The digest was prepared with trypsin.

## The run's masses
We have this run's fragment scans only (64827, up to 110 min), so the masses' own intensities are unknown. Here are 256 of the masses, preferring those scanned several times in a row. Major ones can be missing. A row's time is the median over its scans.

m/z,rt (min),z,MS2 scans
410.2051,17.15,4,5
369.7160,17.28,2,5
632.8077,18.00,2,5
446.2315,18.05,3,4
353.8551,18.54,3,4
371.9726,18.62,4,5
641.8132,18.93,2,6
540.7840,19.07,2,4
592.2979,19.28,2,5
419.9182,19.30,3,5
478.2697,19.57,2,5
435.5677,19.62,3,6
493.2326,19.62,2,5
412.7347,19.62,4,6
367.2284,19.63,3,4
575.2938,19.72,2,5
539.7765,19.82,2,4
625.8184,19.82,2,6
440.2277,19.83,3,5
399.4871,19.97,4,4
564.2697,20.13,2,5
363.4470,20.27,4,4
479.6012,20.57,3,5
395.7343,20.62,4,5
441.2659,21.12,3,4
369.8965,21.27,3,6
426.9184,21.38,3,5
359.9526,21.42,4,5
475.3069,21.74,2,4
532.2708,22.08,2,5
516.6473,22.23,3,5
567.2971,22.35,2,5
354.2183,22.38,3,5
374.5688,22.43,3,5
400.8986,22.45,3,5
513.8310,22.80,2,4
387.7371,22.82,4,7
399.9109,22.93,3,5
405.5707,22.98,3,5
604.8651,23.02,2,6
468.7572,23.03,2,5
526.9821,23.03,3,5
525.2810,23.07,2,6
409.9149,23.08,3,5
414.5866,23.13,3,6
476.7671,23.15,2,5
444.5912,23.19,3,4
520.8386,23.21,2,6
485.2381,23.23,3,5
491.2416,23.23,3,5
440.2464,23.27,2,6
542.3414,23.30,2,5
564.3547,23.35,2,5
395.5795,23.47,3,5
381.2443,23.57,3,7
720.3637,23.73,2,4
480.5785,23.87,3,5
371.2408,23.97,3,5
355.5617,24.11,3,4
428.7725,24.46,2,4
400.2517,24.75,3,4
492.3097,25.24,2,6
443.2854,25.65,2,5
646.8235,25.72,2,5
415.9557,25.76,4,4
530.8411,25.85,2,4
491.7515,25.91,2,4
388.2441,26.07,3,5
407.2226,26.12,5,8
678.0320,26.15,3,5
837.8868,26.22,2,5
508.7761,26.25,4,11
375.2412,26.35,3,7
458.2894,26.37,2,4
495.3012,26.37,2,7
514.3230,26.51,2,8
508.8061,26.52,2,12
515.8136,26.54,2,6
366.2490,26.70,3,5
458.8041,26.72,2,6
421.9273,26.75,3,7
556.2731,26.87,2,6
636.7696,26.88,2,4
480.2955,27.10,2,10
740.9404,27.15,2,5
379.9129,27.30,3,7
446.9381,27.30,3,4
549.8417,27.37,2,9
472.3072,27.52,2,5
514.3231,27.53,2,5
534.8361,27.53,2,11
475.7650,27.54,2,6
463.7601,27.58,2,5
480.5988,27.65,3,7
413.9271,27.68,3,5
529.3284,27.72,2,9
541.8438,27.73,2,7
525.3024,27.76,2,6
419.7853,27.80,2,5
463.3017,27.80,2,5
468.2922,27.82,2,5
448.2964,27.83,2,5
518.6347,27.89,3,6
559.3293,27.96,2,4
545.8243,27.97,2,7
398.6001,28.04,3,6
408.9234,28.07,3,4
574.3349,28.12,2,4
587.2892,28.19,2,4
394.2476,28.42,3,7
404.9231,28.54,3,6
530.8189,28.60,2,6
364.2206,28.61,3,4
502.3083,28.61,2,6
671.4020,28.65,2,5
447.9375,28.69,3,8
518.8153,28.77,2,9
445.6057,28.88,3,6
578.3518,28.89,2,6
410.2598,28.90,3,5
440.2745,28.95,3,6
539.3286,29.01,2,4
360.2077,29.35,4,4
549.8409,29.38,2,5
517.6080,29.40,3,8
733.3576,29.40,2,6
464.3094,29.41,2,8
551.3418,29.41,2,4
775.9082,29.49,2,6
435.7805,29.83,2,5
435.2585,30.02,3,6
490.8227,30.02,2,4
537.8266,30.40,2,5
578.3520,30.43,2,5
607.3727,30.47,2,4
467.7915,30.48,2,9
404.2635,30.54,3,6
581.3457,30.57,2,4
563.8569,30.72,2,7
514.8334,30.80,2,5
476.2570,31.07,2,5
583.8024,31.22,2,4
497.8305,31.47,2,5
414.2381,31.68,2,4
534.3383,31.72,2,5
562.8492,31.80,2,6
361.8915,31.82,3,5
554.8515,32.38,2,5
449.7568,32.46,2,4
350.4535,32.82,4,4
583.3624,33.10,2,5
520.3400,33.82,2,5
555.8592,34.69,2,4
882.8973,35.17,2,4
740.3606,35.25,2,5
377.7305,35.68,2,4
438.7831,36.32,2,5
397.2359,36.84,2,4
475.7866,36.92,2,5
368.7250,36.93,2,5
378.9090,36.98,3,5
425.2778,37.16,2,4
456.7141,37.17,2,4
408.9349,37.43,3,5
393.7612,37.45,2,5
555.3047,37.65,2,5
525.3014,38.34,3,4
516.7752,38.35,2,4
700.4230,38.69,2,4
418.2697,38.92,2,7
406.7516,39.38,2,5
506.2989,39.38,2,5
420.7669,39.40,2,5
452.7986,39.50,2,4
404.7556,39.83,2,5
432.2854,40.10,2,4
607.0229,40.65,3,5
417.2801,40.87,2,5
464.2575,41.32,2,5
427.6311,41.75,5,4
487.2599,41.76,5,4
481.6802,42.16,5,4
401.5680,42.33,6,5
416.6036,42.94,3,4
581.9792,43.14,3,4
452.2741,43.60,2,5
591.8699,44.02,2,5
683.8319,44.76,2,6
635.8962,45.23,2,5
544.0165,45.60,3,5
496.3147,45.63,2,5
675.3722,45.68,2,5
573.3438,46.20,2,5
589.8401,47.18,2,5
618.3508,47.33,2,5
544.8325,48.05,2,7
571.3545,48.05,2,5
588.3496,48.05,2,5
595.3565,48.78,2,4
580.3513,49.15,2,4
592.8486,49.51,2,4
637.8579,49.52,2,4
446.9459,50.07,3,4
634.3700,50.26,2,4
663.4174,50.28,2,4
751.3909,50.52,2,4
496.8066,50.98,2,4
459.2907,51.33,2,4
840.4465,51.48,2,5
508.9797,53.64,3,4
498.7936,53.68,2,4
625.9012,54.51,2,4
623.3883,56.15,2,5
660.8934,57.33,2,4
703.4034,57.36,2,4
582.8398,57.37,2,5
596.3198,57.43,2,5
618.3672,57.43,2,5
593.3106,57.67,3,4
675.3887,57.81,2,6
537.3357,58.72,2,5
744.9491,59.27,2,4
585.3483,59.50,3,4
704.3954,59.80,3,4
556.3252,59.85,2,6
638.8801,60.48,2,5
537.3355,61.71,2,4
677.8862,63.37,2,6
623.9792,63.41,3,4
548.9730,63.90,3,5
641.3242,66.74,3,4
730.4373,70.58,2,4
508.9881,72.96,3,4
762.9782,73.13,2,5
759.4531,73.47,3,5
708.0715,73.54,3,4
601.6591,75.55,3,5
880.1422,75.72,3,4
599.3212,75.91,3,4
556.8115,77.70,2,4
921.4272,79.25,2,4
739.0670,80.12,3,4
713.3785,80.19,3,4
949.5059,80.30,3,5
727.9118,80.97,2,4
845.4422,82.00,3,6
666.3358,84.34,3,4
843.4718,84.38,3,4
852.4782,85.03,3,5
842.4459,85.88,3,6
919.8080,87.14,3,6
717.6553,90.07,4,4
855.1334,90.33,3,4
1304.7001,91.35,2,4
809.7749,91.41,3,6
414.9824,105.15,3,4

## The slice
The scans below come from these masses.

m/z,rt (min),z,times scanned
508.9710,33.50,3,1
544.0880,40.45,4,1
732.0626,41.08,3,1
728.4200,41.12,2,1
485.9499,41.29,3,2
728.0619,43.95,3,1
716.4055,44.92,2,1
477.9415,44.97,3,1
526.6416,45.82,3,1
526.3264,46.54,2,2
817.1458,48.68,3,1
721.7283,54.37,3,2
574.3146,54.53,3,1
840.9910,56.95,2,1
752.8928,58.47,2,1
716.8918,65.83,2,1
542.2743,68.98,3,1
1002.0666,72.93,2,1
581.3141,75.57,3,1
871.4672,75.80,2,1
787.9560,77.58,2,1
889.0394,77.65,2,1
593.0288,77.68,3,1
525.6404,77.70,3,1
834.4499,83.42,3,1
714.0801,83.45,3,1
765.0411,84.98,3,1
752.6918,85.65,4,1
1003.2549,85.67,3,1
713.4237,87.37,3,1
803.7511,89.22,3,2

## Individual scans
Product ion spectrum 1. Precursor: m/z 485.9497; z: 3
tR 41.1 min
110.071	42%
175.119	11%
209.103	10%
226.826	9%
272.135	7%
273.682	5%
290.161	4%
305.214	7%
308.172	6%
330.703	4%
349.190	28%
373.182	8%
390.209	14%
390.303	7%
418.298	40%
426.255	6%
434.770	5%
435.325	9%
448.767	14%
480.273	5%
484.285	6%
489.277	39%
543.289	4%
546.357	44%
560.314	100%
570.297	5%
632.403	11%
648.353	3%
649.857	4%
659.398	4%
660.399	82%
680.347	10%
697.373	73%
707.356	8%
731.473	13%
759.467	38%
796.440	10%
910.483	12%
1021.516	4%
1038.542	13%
Call: [+304.2071]-LQNVHAVTNR [99%]
Annotation: 560.314 (y5+), 660.399 (b3+), 697.373 (y6+), 546.357 (b2+), 110.071 (H immonium), 418.298 (b1+), 489.277 (y4+), 759.467 (b4+), 349.190 (y6++), 448.767 (b5++), 390.209 (y3+), 731.473 (a4+), 1038.542 (y9+), 910.483 (y8+), 175.119 (y1+), 632.403 (a3+), 209.103 (internal HA), 796.440 (y7+), 680.347 (y6-NH3+), 373.182 (y3-NH3+), 305.214 (whole tag), 390.303 (a1+), 272.135 (y2-NH3+), 308.172 (internal VHA), 484.285 (b6++), 480.273 (precursor-NH3+++), 1021.516 (y9-NH3+), 543.289 (y5-NH3+)

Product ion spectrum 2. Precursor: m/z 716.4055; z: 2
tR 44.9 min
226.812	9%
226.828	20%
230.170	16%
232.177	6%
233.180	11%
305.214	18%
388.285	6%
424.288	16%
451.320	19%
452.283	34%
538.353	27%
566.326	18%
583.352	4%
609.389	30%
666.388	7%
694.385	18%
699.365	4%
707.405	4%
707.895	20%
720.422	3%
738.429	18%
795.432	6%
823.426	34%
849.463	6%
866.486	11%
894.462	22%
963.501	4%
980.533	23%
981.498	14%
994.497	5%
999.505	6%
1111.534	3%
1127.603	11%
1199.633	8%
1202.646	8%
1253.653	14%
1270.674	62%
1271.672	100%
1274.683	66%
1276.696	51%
Call: [+304.2071]-FNQEASK[+304.2071] [99%]
Annotation: 452.283 (b1+), 823.426 (b4+), 609.389 (y3+), 538.353 (y2+), 980.533 (y6+), 894.462 (b5+), 707.895 (precursor-NH3++), 451.320 (y1+), 566.326 (b2+), 305.214 (whole tag), 694.385 (b3+), 738.429 (y4+), 424.288 (a1+), 981.498 (b6+), 866.486 (y5+), 666.388 (a3+), 849.463 (y5-NH3+), 795.432 (a4+), 707.405 (precursor-H2O++), 720.422 (y4-H2O+)

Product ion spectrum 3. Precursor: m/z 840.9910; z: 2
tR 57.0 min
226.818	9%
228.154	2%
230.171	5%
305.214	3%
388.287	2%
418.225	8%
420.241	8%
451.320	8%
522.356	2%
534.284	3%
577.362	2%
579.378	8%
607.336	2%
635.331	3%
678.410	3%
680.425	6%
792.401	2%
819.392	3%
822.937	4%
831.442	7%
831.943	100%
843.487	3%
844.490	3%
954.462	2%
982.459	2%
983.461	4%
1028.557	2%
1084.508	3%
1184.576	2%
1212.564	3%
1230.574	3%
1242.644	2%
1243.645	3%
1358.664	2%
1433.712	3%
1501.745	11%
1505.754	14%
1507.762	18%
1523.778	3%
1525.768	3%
Call: [+304.2071]-NLALGAGAEEK[+304.2071] [60%]
Annotation: 451.320 (y1+), 305.214 (whole tag)

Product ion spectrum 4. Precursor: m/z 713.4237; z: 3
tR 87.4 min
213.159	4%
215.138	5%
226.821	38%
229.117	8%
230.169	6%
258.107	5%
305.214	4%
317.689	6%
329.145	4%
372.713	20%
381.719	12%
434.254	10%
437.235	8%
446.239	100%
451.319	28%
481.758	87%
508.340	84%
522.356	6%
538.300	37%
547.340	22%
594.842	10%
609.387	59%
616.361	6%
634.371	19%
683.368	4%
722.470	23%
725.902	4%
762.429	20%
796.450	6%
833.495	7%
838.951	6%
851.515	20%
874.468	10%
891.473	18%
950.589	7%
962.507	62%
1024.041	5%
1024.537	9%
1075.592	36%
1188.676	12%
Call: [+304.2071]-ELSQEALLVELTGK[+304.2071] [99%]
Annotation: 508.340 (y2+), 962.507 (b6+), 609.387 (y3+), 1075.592 (b7+), 451.319 (y1+), 722.470 (y4+), 547.340 (b2+), 851.515 (y5+), 762.429 (b4+), 634.371 (b3+), 891.473 (b5+), 1188.676 (b8+), 434.254 (b1+), 229.117 (internal VE), 950.589 (y6+), 833.495 (y5-H2O+), 616.361 (b3-H2O+), 258.107 (internal QE), 215.138 (internal LT), 213.159 (internal LV), 329.145 (internal QEA), 305.214 (whole tag)

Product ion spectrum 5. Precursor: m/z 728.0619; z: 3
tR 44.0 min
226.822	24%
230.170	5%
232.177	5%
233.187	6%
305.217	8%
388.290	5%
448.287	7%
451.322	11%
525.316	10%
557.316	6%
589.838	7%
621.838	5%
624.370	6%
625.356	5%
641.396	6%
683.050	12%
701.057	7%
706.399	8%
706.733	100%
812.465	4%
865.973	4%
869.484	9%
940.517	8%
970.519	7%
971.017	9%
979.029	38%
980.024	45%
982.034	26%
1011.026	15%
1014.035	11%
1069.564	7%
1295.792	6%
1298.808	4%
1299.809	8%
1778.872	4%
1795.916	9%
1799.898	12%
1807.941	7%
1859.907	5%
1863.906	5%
Call: [+304.2071]-M[+15.9949]NK[+304.2071]DEAGGNW[+3.9949]K[+304.2071] [40%]
Annotation: 706.733 (precursor-CH4SO+++), 451.322 (y1+), 869.484 (y5+), 305.217 (whole tag), 940.517 (y6+), 1069.564 (y7+), 641.396 (y2+), 624.370 (y2-NH3+), 557.316 (b4++), 621.838 (b5++), 865.973 (y10++), 812.465 (y4+)

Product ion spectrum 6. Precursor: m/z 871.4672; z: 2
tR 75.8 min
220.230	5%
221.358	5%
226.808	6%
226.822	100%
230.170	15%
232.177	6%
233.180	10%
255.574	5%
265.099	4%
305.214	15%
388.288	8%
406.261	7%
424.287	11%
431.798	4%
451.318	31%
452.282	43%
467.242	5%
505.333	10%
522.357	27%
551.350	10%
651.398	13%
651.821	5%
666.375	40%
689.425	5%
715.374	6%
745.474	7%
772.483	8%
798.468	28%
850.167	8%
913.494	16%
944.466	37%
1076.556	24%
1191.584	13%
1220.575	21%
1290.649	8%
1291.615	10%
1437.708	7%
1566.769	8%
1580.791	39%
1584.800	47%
Call: [+304.2071]-FVDYDFEAK[+304.2071] [99%]
Annotation: 452.282 (b1+), 666.375 (b3+), 944.466 (b5+), 451.318 (y1+), 798.468 (y4+), 522.357 (y2+), 1076.556 (y6+), 1220.575 (b7+), 913.494 (y5+), 305.214 (whole tag), 651.398 (y3+), 1191.584 (y7+), 424.287 (a1+), 551.350 (b2+), 505.333 (y2-NH3+), 1291.615 (b8+), 1290.649 (y8+)

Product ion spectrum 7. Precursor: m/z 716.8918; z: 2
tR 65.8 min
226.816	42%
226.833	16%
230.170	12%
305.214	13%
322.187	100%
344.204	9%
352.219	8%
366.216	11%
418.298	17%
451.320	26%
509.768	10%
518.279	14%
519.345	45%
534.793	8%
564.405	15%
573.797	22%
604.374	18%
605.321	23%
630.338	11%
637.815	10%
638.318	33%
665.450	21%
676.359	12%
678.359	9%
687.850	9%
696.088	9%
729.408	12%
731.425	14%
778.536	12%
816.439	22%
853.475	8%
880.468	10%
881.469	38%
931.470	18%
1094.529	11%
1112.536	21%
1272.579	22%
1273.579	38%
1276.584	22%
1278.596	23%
Call: none found

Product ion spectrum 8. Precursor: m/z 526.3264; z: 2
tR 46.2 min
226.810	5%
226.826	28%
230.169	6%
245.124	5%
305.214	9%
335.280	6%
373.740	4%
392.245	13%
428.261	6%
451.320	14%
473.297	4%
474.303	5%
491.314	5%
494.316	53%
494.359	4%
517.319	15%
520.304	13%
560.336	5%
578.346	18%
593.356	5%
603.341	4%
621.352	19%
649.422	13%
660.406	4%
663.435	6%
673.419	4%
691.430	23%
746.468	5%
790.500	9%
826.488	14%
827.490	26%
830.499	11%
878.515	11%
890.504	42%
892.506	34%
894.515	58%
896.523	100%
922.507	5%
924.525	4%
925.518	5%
Call: [+304.2071]-SVSLVSR [85%]
Annotation: 691.430 (b4+), 578.346 (b3+), 517.319 (precursor-H2O++), 392.245 (b1+), 790.500 (b5+), 305.214 (whole tag), 663.435 (a4+), 560.336 (b3-H2O+), 245.124 (y2-NH3+), 474.303 (y4+), 491.314 (b2+), 673.419 (b4-H2O+), 660.406 (y6+)

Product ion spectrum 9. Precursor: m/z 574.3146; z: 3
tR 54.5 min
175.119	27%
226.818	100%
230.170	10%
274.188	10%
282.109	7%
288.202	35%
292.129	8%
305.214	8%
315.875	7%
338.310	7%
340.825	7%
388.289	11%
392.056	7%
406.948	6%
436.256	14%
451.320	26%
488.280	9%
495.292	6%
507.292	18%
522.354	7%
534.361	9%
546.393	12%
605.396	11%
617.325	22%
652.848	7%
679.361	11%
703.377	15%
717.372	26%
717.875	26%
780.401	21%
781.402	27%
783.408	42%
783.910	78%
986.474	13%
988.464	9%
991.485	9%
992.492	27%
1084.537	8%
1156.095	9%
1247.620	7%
Call: [+304.2071]-MALGGVRDEAEIR [99%]
Annotation: 288.202 (y2+), 175.119 (y1+), 717.875 (b11++ iso1), 717.372 (b11++), 617.325 (y5+), 507.292 (b2+), 436.256 (b1+), 488.280 (y4+), 1084.537 (y10-NH3+), 305.214 (whole tag), 652.848 (b10++)

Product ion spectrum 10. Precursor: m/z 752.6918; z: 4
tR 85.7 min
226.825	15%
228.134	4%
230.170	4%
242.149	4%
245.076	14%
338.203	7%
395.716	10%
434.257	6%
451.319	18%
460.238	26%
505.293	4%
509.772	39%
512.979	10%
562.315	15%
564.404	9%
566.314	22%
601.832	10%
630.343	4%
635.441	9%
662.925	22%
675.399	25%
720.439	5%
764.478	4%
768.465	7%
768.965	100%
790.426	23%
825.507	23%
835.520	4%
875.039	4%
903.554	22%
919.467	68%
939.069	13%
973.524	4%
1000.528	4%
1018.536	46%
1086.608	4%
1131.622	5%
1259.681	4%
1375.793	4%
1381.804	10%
Call: [+304.2071]-EAGIDEVIAGVLPDGK[+304.2071]AEAIK[+304.2071] [99%]
Annotation: 768.965 (y9++), 919.467 (b6+), 1018.536 (b7+), 675.399 (b4+), 790.426 (b5+), 825.507 (y10++), 903.554 (y12++), 662.925 (y7++), 451.319 (y1+), 562.315 (b3+), 245.076 (internal DE), 939.069 (y13++), 512.979 (y9+++), 635.441 (y3+), 564.404 (y2+), 434.257 (b1+), 1131.622 (b8+), 720.439 (y8++), 835.520 (y5+), 242.149 (internal AGI), 875.039 (y11++), 1259.681 (b10+), 764.478 (y4+), 505.293 (b2+), 1000.528 (b7-H2O+), 228.134 (internal AGV)

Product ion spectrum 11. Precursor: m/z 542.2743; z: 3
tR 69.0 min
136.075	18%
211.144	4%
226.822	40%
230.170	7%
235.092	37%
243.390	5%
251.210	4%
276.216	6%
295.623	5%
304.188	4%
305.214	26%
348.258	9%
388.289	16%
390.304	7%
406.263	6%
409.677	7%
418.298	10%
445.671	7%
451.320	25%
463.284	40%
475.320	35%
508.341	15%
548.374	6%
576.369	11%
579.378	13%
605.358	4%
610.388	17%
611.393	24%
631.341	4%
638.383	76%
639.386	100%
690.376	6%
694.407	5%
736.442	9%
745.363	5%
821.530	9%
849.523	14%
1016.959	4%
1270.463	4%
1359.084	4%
Call: unidentified

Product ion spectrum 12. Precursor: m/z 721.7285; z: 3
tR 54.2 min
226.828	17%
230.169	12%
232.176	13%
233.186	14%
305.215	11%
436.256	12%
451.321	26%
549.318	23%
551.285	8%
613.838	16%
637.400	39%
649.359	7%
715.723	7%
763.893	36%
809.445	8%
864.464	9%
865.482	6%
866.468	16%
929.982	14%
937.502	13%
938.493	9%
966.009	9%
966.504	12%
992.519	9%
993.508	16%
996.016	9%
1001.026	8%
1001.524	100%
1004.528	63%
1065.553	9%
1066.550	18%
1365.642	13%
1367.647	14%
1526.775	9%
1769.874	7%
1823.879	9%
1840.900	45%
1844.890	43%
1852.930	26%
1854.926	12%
Call: [+304.2071]-MNK[+304.2071]DEAGGN[+0.9840]WK[+304.2071] [99%]
Annotation: 637.400 (y2+), 763.893 (b9++), 451.321 (y1+), 549.318 (b4++), 1066.550 (y7+), 866.468 (y5+), 613.838 (b5++), 937.502 (y6+), 436.256 (b1+), 305.215 (whole tag), 1526.775 (b9+), 864.464 (y10++), 809.445 (y4+), 649.359 (b6++), 715.723 (precursor-H2O+++)

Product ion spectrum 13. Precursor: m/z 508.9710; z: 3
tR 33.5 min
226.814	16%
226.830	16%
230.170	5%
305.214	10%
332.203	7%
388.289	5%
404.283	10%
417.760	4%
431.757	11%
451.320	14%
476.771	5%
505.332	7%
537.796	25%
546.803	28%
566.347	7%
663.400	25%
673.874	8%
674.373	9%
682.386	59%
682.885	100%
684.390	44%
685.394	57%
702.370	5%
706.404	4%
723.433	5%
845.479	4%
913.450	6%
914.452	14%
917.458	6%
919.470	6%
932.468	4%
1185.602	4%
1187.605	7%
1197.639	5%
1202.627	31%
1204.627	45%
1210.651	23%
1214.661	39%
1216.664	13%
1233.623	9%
Call: [+304.2071]-VTNSRPDK[+304.2071] [99%]
Annotation: 663.400 (y3+), 537.796 (b7++), 451.320 (y1+), 431.757 (b5++), 404.283 (b1+), 305.214 (whole tag), 332.203 (y3++), 505.332 (b2+), 566.347 (y2+), 845.479 (b5-NH3+), 706.404 (b4+)

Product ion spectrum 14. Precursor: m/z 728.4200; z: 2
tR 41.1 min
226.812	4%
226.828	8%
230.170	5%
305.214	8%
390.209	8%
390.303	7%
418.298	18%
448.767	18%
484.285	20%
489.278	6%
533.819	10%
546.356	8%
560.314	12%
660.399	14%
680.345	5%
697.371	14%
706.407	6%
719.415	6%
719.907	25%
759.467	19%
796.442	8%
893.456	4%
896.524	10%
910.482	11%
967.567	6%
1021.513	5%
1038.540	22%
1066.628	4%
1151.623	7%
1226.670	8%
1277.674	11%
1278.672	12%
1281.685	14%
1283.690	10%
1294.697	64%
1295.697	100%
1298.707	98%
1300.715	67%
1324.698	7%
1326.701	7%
Same neutral mass as scan 1, in a different charge state and at about the same time. The peaks in common include scan 1's b6++, y3+, y4+, y5+, y6+, y7+, y8+ and y9+.
Call: [+304.2071]-LQNVHAVTNR [99%]
Annotation: 719.907 (precursor-NH3++), 1038.540 (y9+), 484.285 (b6++), 759.467 (b4+), 418.298 (b1+), 448.767 (b5++), 660.399 (b3+), 697.371 (y6+), 560.314 (y5+), 910.482 (y8+), 896.524 (b5+), 533.819 (b7++), 390.209 (y3+), 796.442 (y7+), 546.356 (b2+), 305.214 (whole tag), 390.303 (a1+), 489.278 (y4+), 719.415 (precursor-H2O++), 967.567 (b6+), 1021.513 (y9-NH3+), 680.345 (y6-NH3+), 1066.628 (b7+), 893.456 (y8-NH3+)

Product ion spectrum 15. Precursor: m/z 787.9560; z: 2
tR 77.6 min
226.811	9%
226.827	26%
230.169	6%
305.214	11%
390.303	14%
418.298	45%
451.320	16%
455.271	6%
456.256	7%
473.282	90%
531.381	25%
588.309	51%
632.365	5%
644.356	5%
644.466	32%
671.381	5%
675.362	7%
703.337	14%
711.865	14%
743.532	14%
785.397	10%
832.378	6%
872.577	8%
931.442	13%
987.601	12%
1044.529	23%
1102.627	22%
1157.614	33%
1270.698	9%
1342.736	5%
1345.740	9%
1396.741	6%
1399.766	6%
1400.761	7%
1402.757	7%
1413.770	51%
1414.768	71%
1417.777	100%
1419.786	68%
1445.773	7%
Call: [+304.2071]-LLLVEDDQGLR [99%]
Annotation: 473.282 (y4+), 588.309 (y5+), 418.298 (b1+), 1157.614 (y10+), 644.466 (b3+), 531.381 (b2+), 1044.529 (y9+), 1102.627 (b7+), 703.337 (y6+), 743.532 (b4+), 390.303 (a1+), 931.442 (y8+), 987.601 (b6+), 305.214 (whole tag), 872.577 (b5+), 456.256 (y4-NH3+), 832.378 (y7+), 455.271 (y4-H2O+)

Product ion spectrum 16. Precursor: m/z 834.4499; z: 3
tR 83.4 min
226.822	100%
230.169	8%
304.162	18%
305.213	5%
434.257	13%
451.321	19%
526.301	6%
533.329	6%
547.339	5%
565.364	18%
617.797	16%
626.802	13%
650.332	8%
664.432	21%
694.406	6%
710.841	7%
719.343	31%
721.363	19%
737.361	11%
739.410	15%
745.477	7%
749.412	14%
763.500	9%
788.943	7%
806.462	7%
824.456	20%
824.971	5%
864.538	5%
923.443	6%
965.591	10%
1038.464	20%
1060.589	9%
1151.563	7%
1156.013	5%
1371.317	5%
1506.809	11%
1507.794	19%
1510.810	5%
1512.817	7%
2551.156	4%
Call: [+304.2071]-ESESWDLTNAVTTVVNK[+304.2071] [99%]
Annotation: 664.432 (y3+), 1038.464 (b6+), 451.321 (y1+), 565.364 (y2+), 434.257 (b1+), 737.361 (b4+), 965.591 (y6+), 763.500 (y4+), 650.332 (b3+), 1151.563 (b7+), 923.443 (b5+), 305.213 (whole tag), 864.538 (y5+)

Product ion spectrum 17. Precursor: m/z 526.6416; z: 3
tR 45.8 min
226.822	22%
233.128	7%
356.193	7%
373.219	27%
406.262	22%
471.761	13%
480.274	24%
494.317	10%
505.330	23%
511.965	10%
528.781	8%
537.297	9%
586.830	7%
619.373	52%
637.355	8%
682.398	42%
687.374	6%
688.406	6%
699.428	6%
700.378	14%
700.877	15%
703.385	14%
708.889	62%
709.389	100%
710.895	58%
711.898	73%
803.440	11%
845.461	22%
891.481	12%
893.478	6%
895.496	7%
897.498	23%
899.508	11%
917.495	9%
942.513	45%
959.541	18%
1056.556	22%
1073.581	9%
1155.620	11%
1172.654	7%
Call: [+304.2071]-TVNPYGIRPTR [99%]
Annotation: 619.373 (b3+), 942.513 (y8-NH3+), 682.398 (y6-NH3+), 373.219 (y3+), 480.274 (y8++), 505.330 (b2+), 845.461 (y7-NH3+), 1056.556 (y9-NH3+), 406.262 (b1+), 959.541 (y8+), 471.761 (y8-NH3++), 1155.620 (y10-NH3+), 537.297 (y9++), 1073.581 (y9+), 528.781 (y9-NH3++), 586.830 (y10++), 356.193 (y3-NH3+), 1172.654 (y10+), 699.428 (y6+)

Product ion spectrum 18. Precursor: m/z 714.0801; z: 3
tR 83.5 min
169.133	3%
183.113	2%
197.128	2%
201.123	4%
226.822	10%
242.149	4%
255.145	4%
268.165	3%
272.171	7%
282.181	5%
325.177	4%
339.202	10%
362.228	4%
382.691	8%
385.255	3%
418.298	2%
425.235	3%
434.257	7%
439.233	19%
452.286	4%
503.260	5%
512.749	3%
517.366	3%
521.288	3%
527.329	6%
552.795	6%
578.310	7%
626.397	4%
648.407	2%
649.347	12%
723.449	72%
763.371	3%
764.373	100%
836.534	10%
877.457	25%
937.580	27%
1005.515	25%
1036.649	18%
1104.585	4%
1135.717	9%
Call: [+304.2071]-ESGADIQVVTLPVAAIPR [99%]
Annotation: 764.373 (b5+), 723.449 (y7+), 937.580 (y9+), 877.457 (b6+), 1005.515 (b7+), 1036.649 (y10+), 649.347 (b4+), 339.202 (internal PVAA), 836.534 (y8+), 1135.717 (y11+), 272.171 (y2+), 434.257 (b1+), 578.310 (b3+), 527.329 (y5+), 282.181 (internal AIP), 362.228 (y7++), 201.123 (internal VT), 242.149 (internal IQ), 626.397 (y6+), 1104.585 (b8+), 452.286 (internal PVAAI), 255.145 (y2-NH3+), 521.288 (b2+), 268.165 (internal PVA), 385.255 (y3+), 169.133 (internal PV-CO), 183.113 (internal VT-H2O), 197.128 (internal PV)

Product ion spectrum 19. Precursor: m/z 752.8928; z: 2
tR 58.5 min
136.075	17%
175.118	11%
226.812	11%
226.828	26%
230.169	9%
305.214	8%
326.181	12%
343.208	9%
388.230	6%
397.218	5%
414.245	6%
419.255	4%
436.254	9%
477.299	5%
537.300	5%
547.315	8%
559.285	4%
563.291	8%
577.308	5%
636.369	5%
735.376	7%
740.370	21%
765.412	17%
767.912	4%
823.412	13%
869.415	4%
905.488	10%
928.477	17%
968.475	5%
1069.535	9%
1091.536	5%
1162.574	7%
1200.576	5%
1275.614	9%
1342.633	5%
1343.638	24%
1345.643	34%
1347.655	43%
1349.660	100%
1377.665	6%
Call: [+304.2071]-MTVEYYAPAR [99%]
Annotation: 740.370 (y6+), 765.412 (b4+), 136.075 (Y immonium), 928.477 (b5+), 326.181 (y3-NH3+), 175.118 (y1+), 1069.535 (y9+), 343.208 (y3+), 436.254 (b1+), 305.214 (whole tag), 1162.574 (b7+), 414.245 (y4+), 537.300 (b2+), 397.218 (y4-NH3+), 1091.536 (b6+), 968.475 (y8+), 636.369 (b3+), 577.308 (y5+), 869.415 (y7+)

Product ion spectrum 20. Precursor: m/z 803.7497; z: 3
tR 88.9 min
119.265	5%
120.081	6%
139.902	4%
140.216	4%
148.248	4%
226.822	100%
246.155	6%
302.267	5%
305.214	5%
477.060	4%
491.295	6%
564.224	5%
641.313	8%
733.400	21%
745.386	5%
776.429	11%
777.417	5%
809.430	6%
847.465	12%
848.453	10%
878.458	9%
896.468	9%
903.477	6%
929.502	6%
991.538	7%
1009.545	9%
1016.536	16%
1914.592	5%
Call: [+304.2071]-WLGDAFDNGISAEQLIEAR [90%]
Annotation: 1016.536 (y9+), 847.465 (b5+), 776.429 (b4+), 246.155 (y2+), 929.502 (y8+), 491.295 (b1+), 120.081 (F immonium), 305.214 (whole tag)

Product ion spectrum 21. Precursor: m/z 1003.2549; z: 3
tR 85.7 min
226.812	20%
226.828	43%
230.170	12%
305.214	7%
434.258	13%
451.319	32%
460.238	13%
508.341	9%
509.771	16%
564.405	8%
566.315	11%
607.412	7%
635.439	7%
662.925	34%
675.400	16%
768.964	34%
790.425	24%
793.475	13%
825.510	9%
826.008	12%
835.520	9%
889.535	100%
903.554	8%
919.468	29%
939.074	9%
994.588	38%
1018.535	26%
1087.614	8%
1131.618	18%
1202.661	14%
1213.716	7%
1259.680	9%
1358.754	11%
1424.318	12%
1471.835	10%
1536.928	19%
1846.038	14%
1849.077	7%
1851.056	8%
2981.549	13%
The same neutral mass as scan 10, in a different charge state and at about the same time. Shared peaks include that scan's y2+, y3+, y5+, y7++, y9++, y10++, y12++ and y13++.
Call: [+304.2071]-EAGIDEVIAGVLPDGK[+304.2071]AEAIK[+304.2071] [99%]
Annotation: 768.964 (y9++), 662.925 (y7++), 451.319 (y1+), 919.468 (b6+), 1018.535 (b7+), 790.425 (b5+), 1536.928 (y9+), 1131.618 (b8+), 675.400 (b4+), 1202.661 (b9+), 434.258 (b1+), 826.008 (y10++ iso1), 1358.754 (b11+), 1471.835 (b12+), 1259.680 (b10+), 939.074 (y13++), 825.510 (y10++), 835.520 (y5+), 564.405 (y2+), 903.554 (y12++), 305.214 (whole tag), 635.439 (y3+)

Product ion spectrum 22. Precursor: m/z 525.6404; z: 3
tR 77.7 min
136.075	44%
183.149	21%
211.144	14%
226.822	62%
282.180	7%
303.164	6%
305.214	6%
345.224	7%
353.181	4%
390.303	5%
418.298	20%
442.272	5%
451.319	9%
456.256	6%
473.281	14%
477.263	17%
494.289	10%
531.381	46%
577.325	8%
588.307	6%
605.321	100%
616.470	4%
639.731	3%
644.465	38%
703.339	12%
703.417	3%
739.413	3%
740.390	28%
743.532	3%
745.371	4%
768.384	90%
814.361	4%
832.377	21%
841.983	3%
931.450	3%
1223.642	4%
The same neutral mass as scan 15, at another charge and at about the same time. Shared peaks include that scan's b2+, b3+, b4+, y4+, y5+, y6+, y7+ and y8+.
Call: [+304.2071]-LLLVEDDQGLR [99%]
Annotation: 531.381 (b2+), 644.465 (b3+), 832.377 (y7+), 418.298 (b1+), 473.281 (y4+), 703.339 (y6+), 345.224 (y3+), 305.214 (whole tag), 456.256 (y4-NH3+), 588.307 (y5+), 390.303 (a1+), 814.361 (y7-H2O+), 616.470 (a3+), 931.450 (y8+), 743.532 (b4+)

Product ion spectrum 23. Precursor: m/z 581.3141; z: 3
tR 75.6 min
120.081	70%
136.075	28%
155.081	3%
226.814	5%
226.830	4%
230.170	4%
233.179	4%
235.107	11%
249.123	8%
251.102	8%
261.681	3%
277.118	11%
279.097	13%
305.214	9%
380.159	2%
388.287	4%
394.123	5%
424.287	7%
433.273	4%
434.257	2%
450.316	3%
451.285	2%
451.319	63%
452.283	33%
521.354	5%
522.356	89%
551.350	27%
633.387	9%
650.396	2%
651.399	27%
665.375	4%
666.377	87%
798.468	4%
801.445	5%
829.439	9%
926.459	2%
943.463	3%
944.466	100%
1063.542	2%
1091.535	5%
The same neutral mass as scan 6, at another charge and at about the same time. Recurring here: scan 6's b1+, b2+, b3+, b5+, y1+, y2+, y3+ and y4+.
Call: [+304.2071]-FVDYDFEAK[+304.2071] [99%]
Annotation: 944.466 (b5+), 522.356 (y2+), 666.377 (b3+), 120.081 (F immonium), 451.319 (y1+), 452.283 (b1+), 136.075 (Y immonium), 651.399 (y3+), 551.350 (b2+), 279.097 (internal DY), 277.118 (internal FE), 633.387 (y3-H2O+), 305.214 (whole tag), 829.439 (b4+), 251.102 (internal DY-CO), 249.123 (internal FE-CO), 424.287 (a1+), 394.123 (internal DYD), 1091.535 (b6+), 801.445 (a4+), 798.468 (y4+), 261.681 (y2++), 1063.542 (a6+), 926.459 (b5-H2O+)

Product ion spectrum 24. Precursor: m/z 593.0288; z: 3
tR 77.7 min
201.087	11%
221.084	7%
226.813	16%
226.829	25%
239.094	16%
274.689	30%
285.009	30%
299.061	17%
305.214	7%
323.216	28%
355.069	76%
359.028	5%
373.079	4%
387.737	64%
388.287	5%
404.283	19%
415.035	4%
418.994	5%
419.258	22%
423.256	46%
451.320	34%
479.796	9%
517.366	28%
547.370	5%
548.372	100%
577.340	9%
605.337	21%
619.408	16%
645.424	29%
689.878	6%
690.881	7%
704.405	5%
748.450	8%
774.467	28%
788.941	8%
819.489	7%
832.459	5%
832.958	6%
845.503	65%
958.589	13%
Call: [+304.2071]-VLQEALAEAPK[+304.2071] [99%]
Annotation: 548.372 (y2+), 845.503 (b5+), 451.320 (y1+), 274.689 (y2++), 645.424 (b3+), 517.366 (b2+), 774.467 (b4+), 404.283 (b1+), 619.408 (y3+), 958.589 (b6+), 201.087 (internal EA), 748.450 (y4+), 305.214 (whole tag), 819.489 (y5+)

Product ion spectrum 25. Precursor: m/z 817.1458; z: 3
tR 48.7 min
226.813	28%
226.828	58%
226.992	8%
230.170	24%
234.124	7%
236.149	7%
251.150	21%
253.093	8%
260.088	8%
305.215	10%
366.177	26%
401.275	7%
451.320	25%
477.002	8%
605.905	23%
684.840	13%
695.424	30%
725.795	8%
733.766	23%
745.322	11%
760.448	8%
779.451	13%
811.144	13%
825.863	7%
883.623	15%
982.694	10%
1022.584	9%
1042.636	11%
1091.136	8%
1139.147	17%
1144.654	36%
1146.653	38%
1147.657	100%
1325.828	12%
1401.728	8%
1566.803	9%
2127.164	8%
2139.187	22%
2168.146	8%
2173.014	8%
Call: LHDYYK[+304.2071]DEVVK[+304.2071]K[+304.2071] [99%]
Annotation: 695.424 (y9+++), 366.177 (b3+), 451.320 (y1+), 605.905 (y5++), 733.766 (y10+++), 251.150 (b2+), 883.623 (y2+), 779.451 (y11+++), 684.840 (b8++), 811.144 (precursor-H2O+++), 1325.828 (y6+), 1042.636 (y9++), 982.694 (y3+), 305.215 (whole tag), 1566.803 (b10+), 1091.136 (y10-H2O++)

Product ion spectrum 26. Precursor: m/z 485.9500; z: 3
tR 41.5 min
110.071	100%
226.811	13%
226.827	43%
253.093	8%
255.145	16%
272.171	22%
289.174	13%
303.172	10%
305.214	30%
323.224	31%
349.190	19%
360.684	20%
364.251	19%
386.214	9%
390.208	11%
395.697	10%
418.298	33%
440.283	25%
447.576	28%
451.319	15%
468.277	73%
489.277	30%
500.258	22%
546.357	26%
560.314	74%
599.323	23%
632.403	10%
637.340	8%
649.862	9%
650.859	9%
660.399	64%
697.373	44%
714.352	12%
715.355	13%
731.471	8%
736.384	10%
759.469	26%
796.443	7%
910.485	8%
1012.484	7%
Same precursor as scan 1 and at about the same time. Recurring here: scan 1's b4+, y3+, y4+, y5+, y6+, y6++, y7+ and y8+.
Call: [+304.2071]-LQNVHAVTNR [99%]
Annotation: 110.071 (H immonium), 560.314 (y5+), 660.399 (b3+), 697.373 (y6+), 418.298 (b1+), 489.277 (y4+), 305.214 (whole tag), 546.357 (b2+), 759.469 (b4+), 349.190 (y6++), 390.208 (y3+), 632.403 (a3+), 731.471 (a4+), 910.485 (y8+), 796.443 (y7+)

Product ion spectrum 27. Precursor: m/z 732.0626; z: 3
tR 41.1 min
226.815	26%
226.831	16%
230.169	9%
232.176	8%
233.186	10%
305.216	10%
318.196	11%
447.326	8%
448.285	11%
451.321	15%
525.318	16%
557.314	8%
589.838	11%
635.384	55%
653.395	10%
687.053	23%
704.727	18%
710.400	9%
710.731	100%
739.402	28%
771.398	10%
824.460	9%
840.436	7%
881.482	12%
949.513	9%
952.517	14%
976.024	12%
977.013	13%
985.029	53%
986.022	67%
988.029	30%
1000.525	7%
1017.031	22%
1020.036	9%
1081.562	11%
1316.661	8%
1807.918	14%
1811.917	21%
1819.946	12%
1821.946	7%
Call: [+304.2071]-M[+15.9949]NK[+304.2071]DEAGGNW[+15.9949]K[+304.2071] [40%]
Annotation: 710.731 (precursor-CH4SO+++), 635.384 (y2-H2O+), 451.321 (y1+), 952.517 (y6+), 881.482 (y5+), 1081.562 (y7+), 771.398 (b9++), 305.216 (whole tag), 653.395 (y2+), 824.460 (y4+), 557.314 (b4++)

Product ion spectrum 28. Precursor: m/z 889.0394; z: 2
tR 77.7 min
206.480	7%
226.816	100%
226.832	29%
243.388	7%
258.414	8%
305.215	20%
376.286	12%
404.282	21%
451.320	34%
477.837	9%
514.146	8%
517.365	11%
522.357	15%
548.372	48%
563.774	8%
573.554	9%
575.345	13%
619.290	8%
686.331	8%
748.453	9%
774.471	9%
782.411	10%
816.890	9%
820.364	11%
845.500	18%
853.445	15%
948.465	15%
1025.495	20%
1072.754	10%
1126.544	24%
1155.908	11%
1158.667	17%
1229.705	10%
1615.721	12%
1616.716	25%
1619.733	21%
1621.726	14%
Same neutral mass as scan 24, in a different charge state and at about the same time. The peaks in common include that scan's b1+, b2+, b4+, b5+, y1+, y2+ and y4+.
Call: [+304.2071]-VLQEALAEAPK[+304.2071] [99%]
Annotation: 548.372 (y2+), 451.320 (y1+), 404.282 (b1+), 305.215 (whole tag), 845.500 (b5+), 1158.667 (b8+), 376.286 (a1+), 517.365 (b2+), 1229.705 (b9+), 748.453 (y4+), 774.471 (b4+)

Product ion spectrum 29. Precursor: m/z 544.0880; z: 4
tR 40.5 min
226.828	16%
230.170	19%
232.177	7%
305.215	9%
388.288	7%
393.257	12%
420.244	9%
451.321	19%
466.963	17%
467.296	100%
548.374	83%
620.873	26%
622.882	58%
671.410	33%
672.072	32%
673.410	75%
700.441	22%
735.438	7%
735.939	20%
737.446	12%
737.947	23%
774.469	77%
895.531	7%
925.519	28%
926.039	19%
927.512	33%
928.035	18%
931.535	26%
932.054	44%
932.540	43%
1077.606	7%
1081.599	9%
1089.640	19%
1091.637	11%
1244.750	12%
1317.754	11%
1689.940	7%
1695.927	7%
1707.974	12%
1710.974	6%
Call: [+304.2071]-DK[+304.2071]K[+304.2071]DPEPK[+304.2071] [98%]
Annotation: 467.296 (b4+++), 548.374 (y2+), 774.469 (y4+), 700.441 (b4++), 451.321 (y1+), 420.244 (b1+), 305.215 (whole tag)

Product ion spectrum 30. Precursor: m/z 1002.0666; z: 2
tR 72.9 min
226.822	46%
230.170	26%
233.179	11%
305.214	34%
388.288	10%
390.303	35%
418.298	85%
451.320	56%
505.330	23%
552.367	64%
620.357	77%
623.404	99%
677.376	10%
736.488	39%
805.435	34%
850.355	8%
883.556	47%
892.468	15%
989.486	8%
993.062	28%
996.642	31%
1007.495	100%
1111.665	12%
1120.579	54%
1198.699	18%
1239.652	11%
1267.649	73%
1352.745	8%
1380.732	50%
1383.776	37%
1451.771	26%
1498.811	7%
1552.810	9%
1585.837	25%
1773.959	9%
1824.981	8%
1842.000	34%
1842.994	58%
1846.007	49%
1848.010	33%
Call: [+304.2071]-ISDGQSDIFIATK[+304.2071] [99%]
Annotation: 1007.495 (b7+), 623.404 (y3+), 418.298 (b1+), 620.357 (b3+), 1267.649 (b9+), 552.367 (y2+), 451.320 (y1+), 1120.579 (b8+), 1380.732 (b10+), 883.556 (y5+), 736.488 (y4+), 1383.776 (y10+), 390.303 (a1+), 805.435 (b5+), 305.214 (whole tag), 996.642 (y6+), 993.062 (precursor-H2O++), 1451.771 (b11+), 1585.837 (y12+), 505.330 (b2+), 1198.699 (y8+), 892.468 (b6+), 1111.665 (y7+), 1239.652 (a9+), 677.376 (b4+), 1552.810 (b12+), 1352.745 (a10+), 989.486 (b7-H2O+), 1498.811 (y11+)

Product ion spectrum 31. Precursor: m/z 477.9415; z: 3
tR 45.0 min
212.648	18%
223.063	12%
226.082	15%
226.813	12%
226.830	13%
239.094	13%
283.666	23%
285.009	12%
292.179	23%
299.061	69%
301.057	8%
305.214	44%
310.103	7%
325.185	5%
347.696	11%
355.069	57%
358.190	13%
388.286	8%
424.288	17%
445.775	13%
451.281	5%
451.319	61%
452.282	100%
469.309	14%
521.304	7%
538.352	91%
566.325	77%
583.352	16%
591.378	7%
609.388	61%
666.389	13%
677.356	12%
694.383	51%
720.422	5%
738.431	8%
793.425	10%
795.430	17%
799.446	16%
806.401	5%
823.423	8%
The same neutral mass as scan 2, at another charge and at about the same time. Recurring here: that scan's b1+, b2+, b3+, b4+, y1+, y2+, y3+ and y4+.
Call: [+304.2071]-FNQEASK[+304.2071] [99%]
Annotation: 452.282 (b1+), 538.352 (y2+), 566.325 (b2+), 451.319 (y1+), 609.388 (y3+), 694.383 (b3+), 305.214 (whole tag), 795.430 (a4+), 424.288 (a1+), 666.389 (a3+), 677.356 (b3-NH3+), 738.431 (y4+), 823.423 (b4+), 591.378 (y3-H2O+), 720.422 (y4-H2O+), 806.401 (b4-NH3+)

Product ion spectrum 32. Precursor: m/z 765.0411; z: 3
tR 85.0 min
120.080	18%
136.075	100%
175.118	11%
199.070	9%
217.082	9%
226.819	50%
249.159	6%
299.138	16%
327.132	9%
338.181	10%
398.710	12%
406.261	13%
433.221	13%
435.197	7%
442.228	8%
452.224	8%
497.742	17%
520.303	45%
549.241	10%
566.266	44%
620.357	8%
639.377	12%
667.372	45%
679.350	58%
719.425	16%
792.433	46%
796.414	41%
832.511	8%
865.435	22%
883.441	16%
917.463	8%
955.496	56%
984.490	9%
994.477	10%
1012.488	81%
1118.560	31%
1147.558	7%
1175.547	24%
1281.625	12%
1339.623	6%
Call: [+304.2071]-TNFESEYYYLLNNYR [99%]
Annotation: 136.075 (Y immonium), 1012.488 (b6+), 679.350 (y5+), 955.496 (y7+), 792.433 (y6+), 520.303 (b2+), 667.372 (b3+), 566.266 (y4+), 796.414 (b4+), 1118.560 (y8+), 1175.547 (b7+), 865.435 (b5-H2O+), 120.080 (F immonium), 299.138 (internal YY-CO), 883.441 (b5+), 406.261 (b1+), 639.377 (a3+), 1281.625 (y9+), 175.118 (y1+), 338.181 (y2+), 549.241 (y4-NH3+), 994.477 (b6-H2O+), 984.490 (a6+), 199.070 (internal ES-H2O), 217.082 (internal ES), 327.132 (internal YY), 452.224 (y3+), 1147.558 (a7+), 435.197 (y3-NH3+)

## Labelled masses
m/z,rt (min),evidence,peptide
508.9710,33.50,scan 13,[+304.2071]-VTNSRPDK[+304.2071]
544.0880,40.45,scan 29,[+304.2071]-DK[+304.2071]K[+304.2071]DPEPK[+304.2071]
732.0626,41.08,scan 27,[+304.2071]-M[+15.9949]NK[+304.2071]DEAGGNW[+15.9949]K[+304.2071] (only a guess)
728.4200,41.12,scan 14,[+304.2071]-LQNVHAVTNR
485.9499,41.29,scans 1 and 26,[+304.2071]-LQNVHAVTNR
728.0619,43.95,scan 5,[+304.2071]-M[+15.9949]NK[+304.2071]DEAGGNW[+3.9949]K[+304.2071] (only a guess)
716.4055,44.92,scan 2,[+304.2071]-FNQEASK[+304.2071]
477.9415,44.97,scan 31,[+304.2071]-FNQEASK[+304.2071]
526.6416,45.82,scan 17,[+304.2071]-TVNPYGIRPTR
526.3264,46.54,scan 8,[+304.2071]-SVSLVSR
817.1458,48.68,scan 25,LHDYYK[+304.2071]DEVVK[+304.2071]K[+304.2071]
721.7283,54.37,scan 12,[+304.2071]-MNK[+304.2071]DEAGGN[+0.9840]WK[+304.2071]
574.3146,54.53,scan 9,[+304.2071]-MALGGVRDEAEIR
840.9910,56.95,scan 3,[+304.2071]-NLALGAGAEEK[+304.2071] (uncertain)
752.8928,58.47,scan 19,[+304.2071]-MTVEYYAPAR
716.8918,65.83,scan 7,unlabelled
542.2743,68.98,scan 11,unlabelled
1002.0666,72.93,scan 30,[+304.2071]-ISDGQSDIFIATK[+304.2071]
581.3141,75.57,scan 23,[+304.2071]-FVDYDFEAK[+304.2071]
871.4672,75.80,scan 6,[+304.2071]-FVDYDFEAK[+304.2071]
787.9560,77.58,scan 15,[+304.2071]-LLLVEDDQGLR
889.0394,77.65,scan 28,[+304.2071]-VLQEALAEAPK[+304.2071]
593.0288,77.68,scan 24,[+304.2071]-VLQEALAEAPK[+304.2071]
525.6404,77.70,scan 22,[+304.2071]-LLLVEDDQGLR
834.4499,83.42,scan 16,[+304.2071]-ESESWDLTNAVTTVVNK[+304.2071]
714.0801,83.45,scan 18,[+304.2071]-ESGADIQVVTLPVAAIPR
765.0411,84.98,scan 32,[+304.2071]-TNFESEYYYLLNNYR
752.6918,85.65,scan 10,[+304.2071]-EAGIDEVIAGVLPDGK[+304.2071]AEAIK[+304.2071]
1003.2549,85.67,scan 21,[+304.2071]-EAGIDEVIAGVLPDGK[+304.2071]AEAIK[+304.2071]
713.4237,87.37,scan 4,[+304.2071]-ELSQEALLVELTGK[+304.2071]
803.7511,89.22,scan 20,[+304.2071]-WLGDAFDNGISAEQLIEAR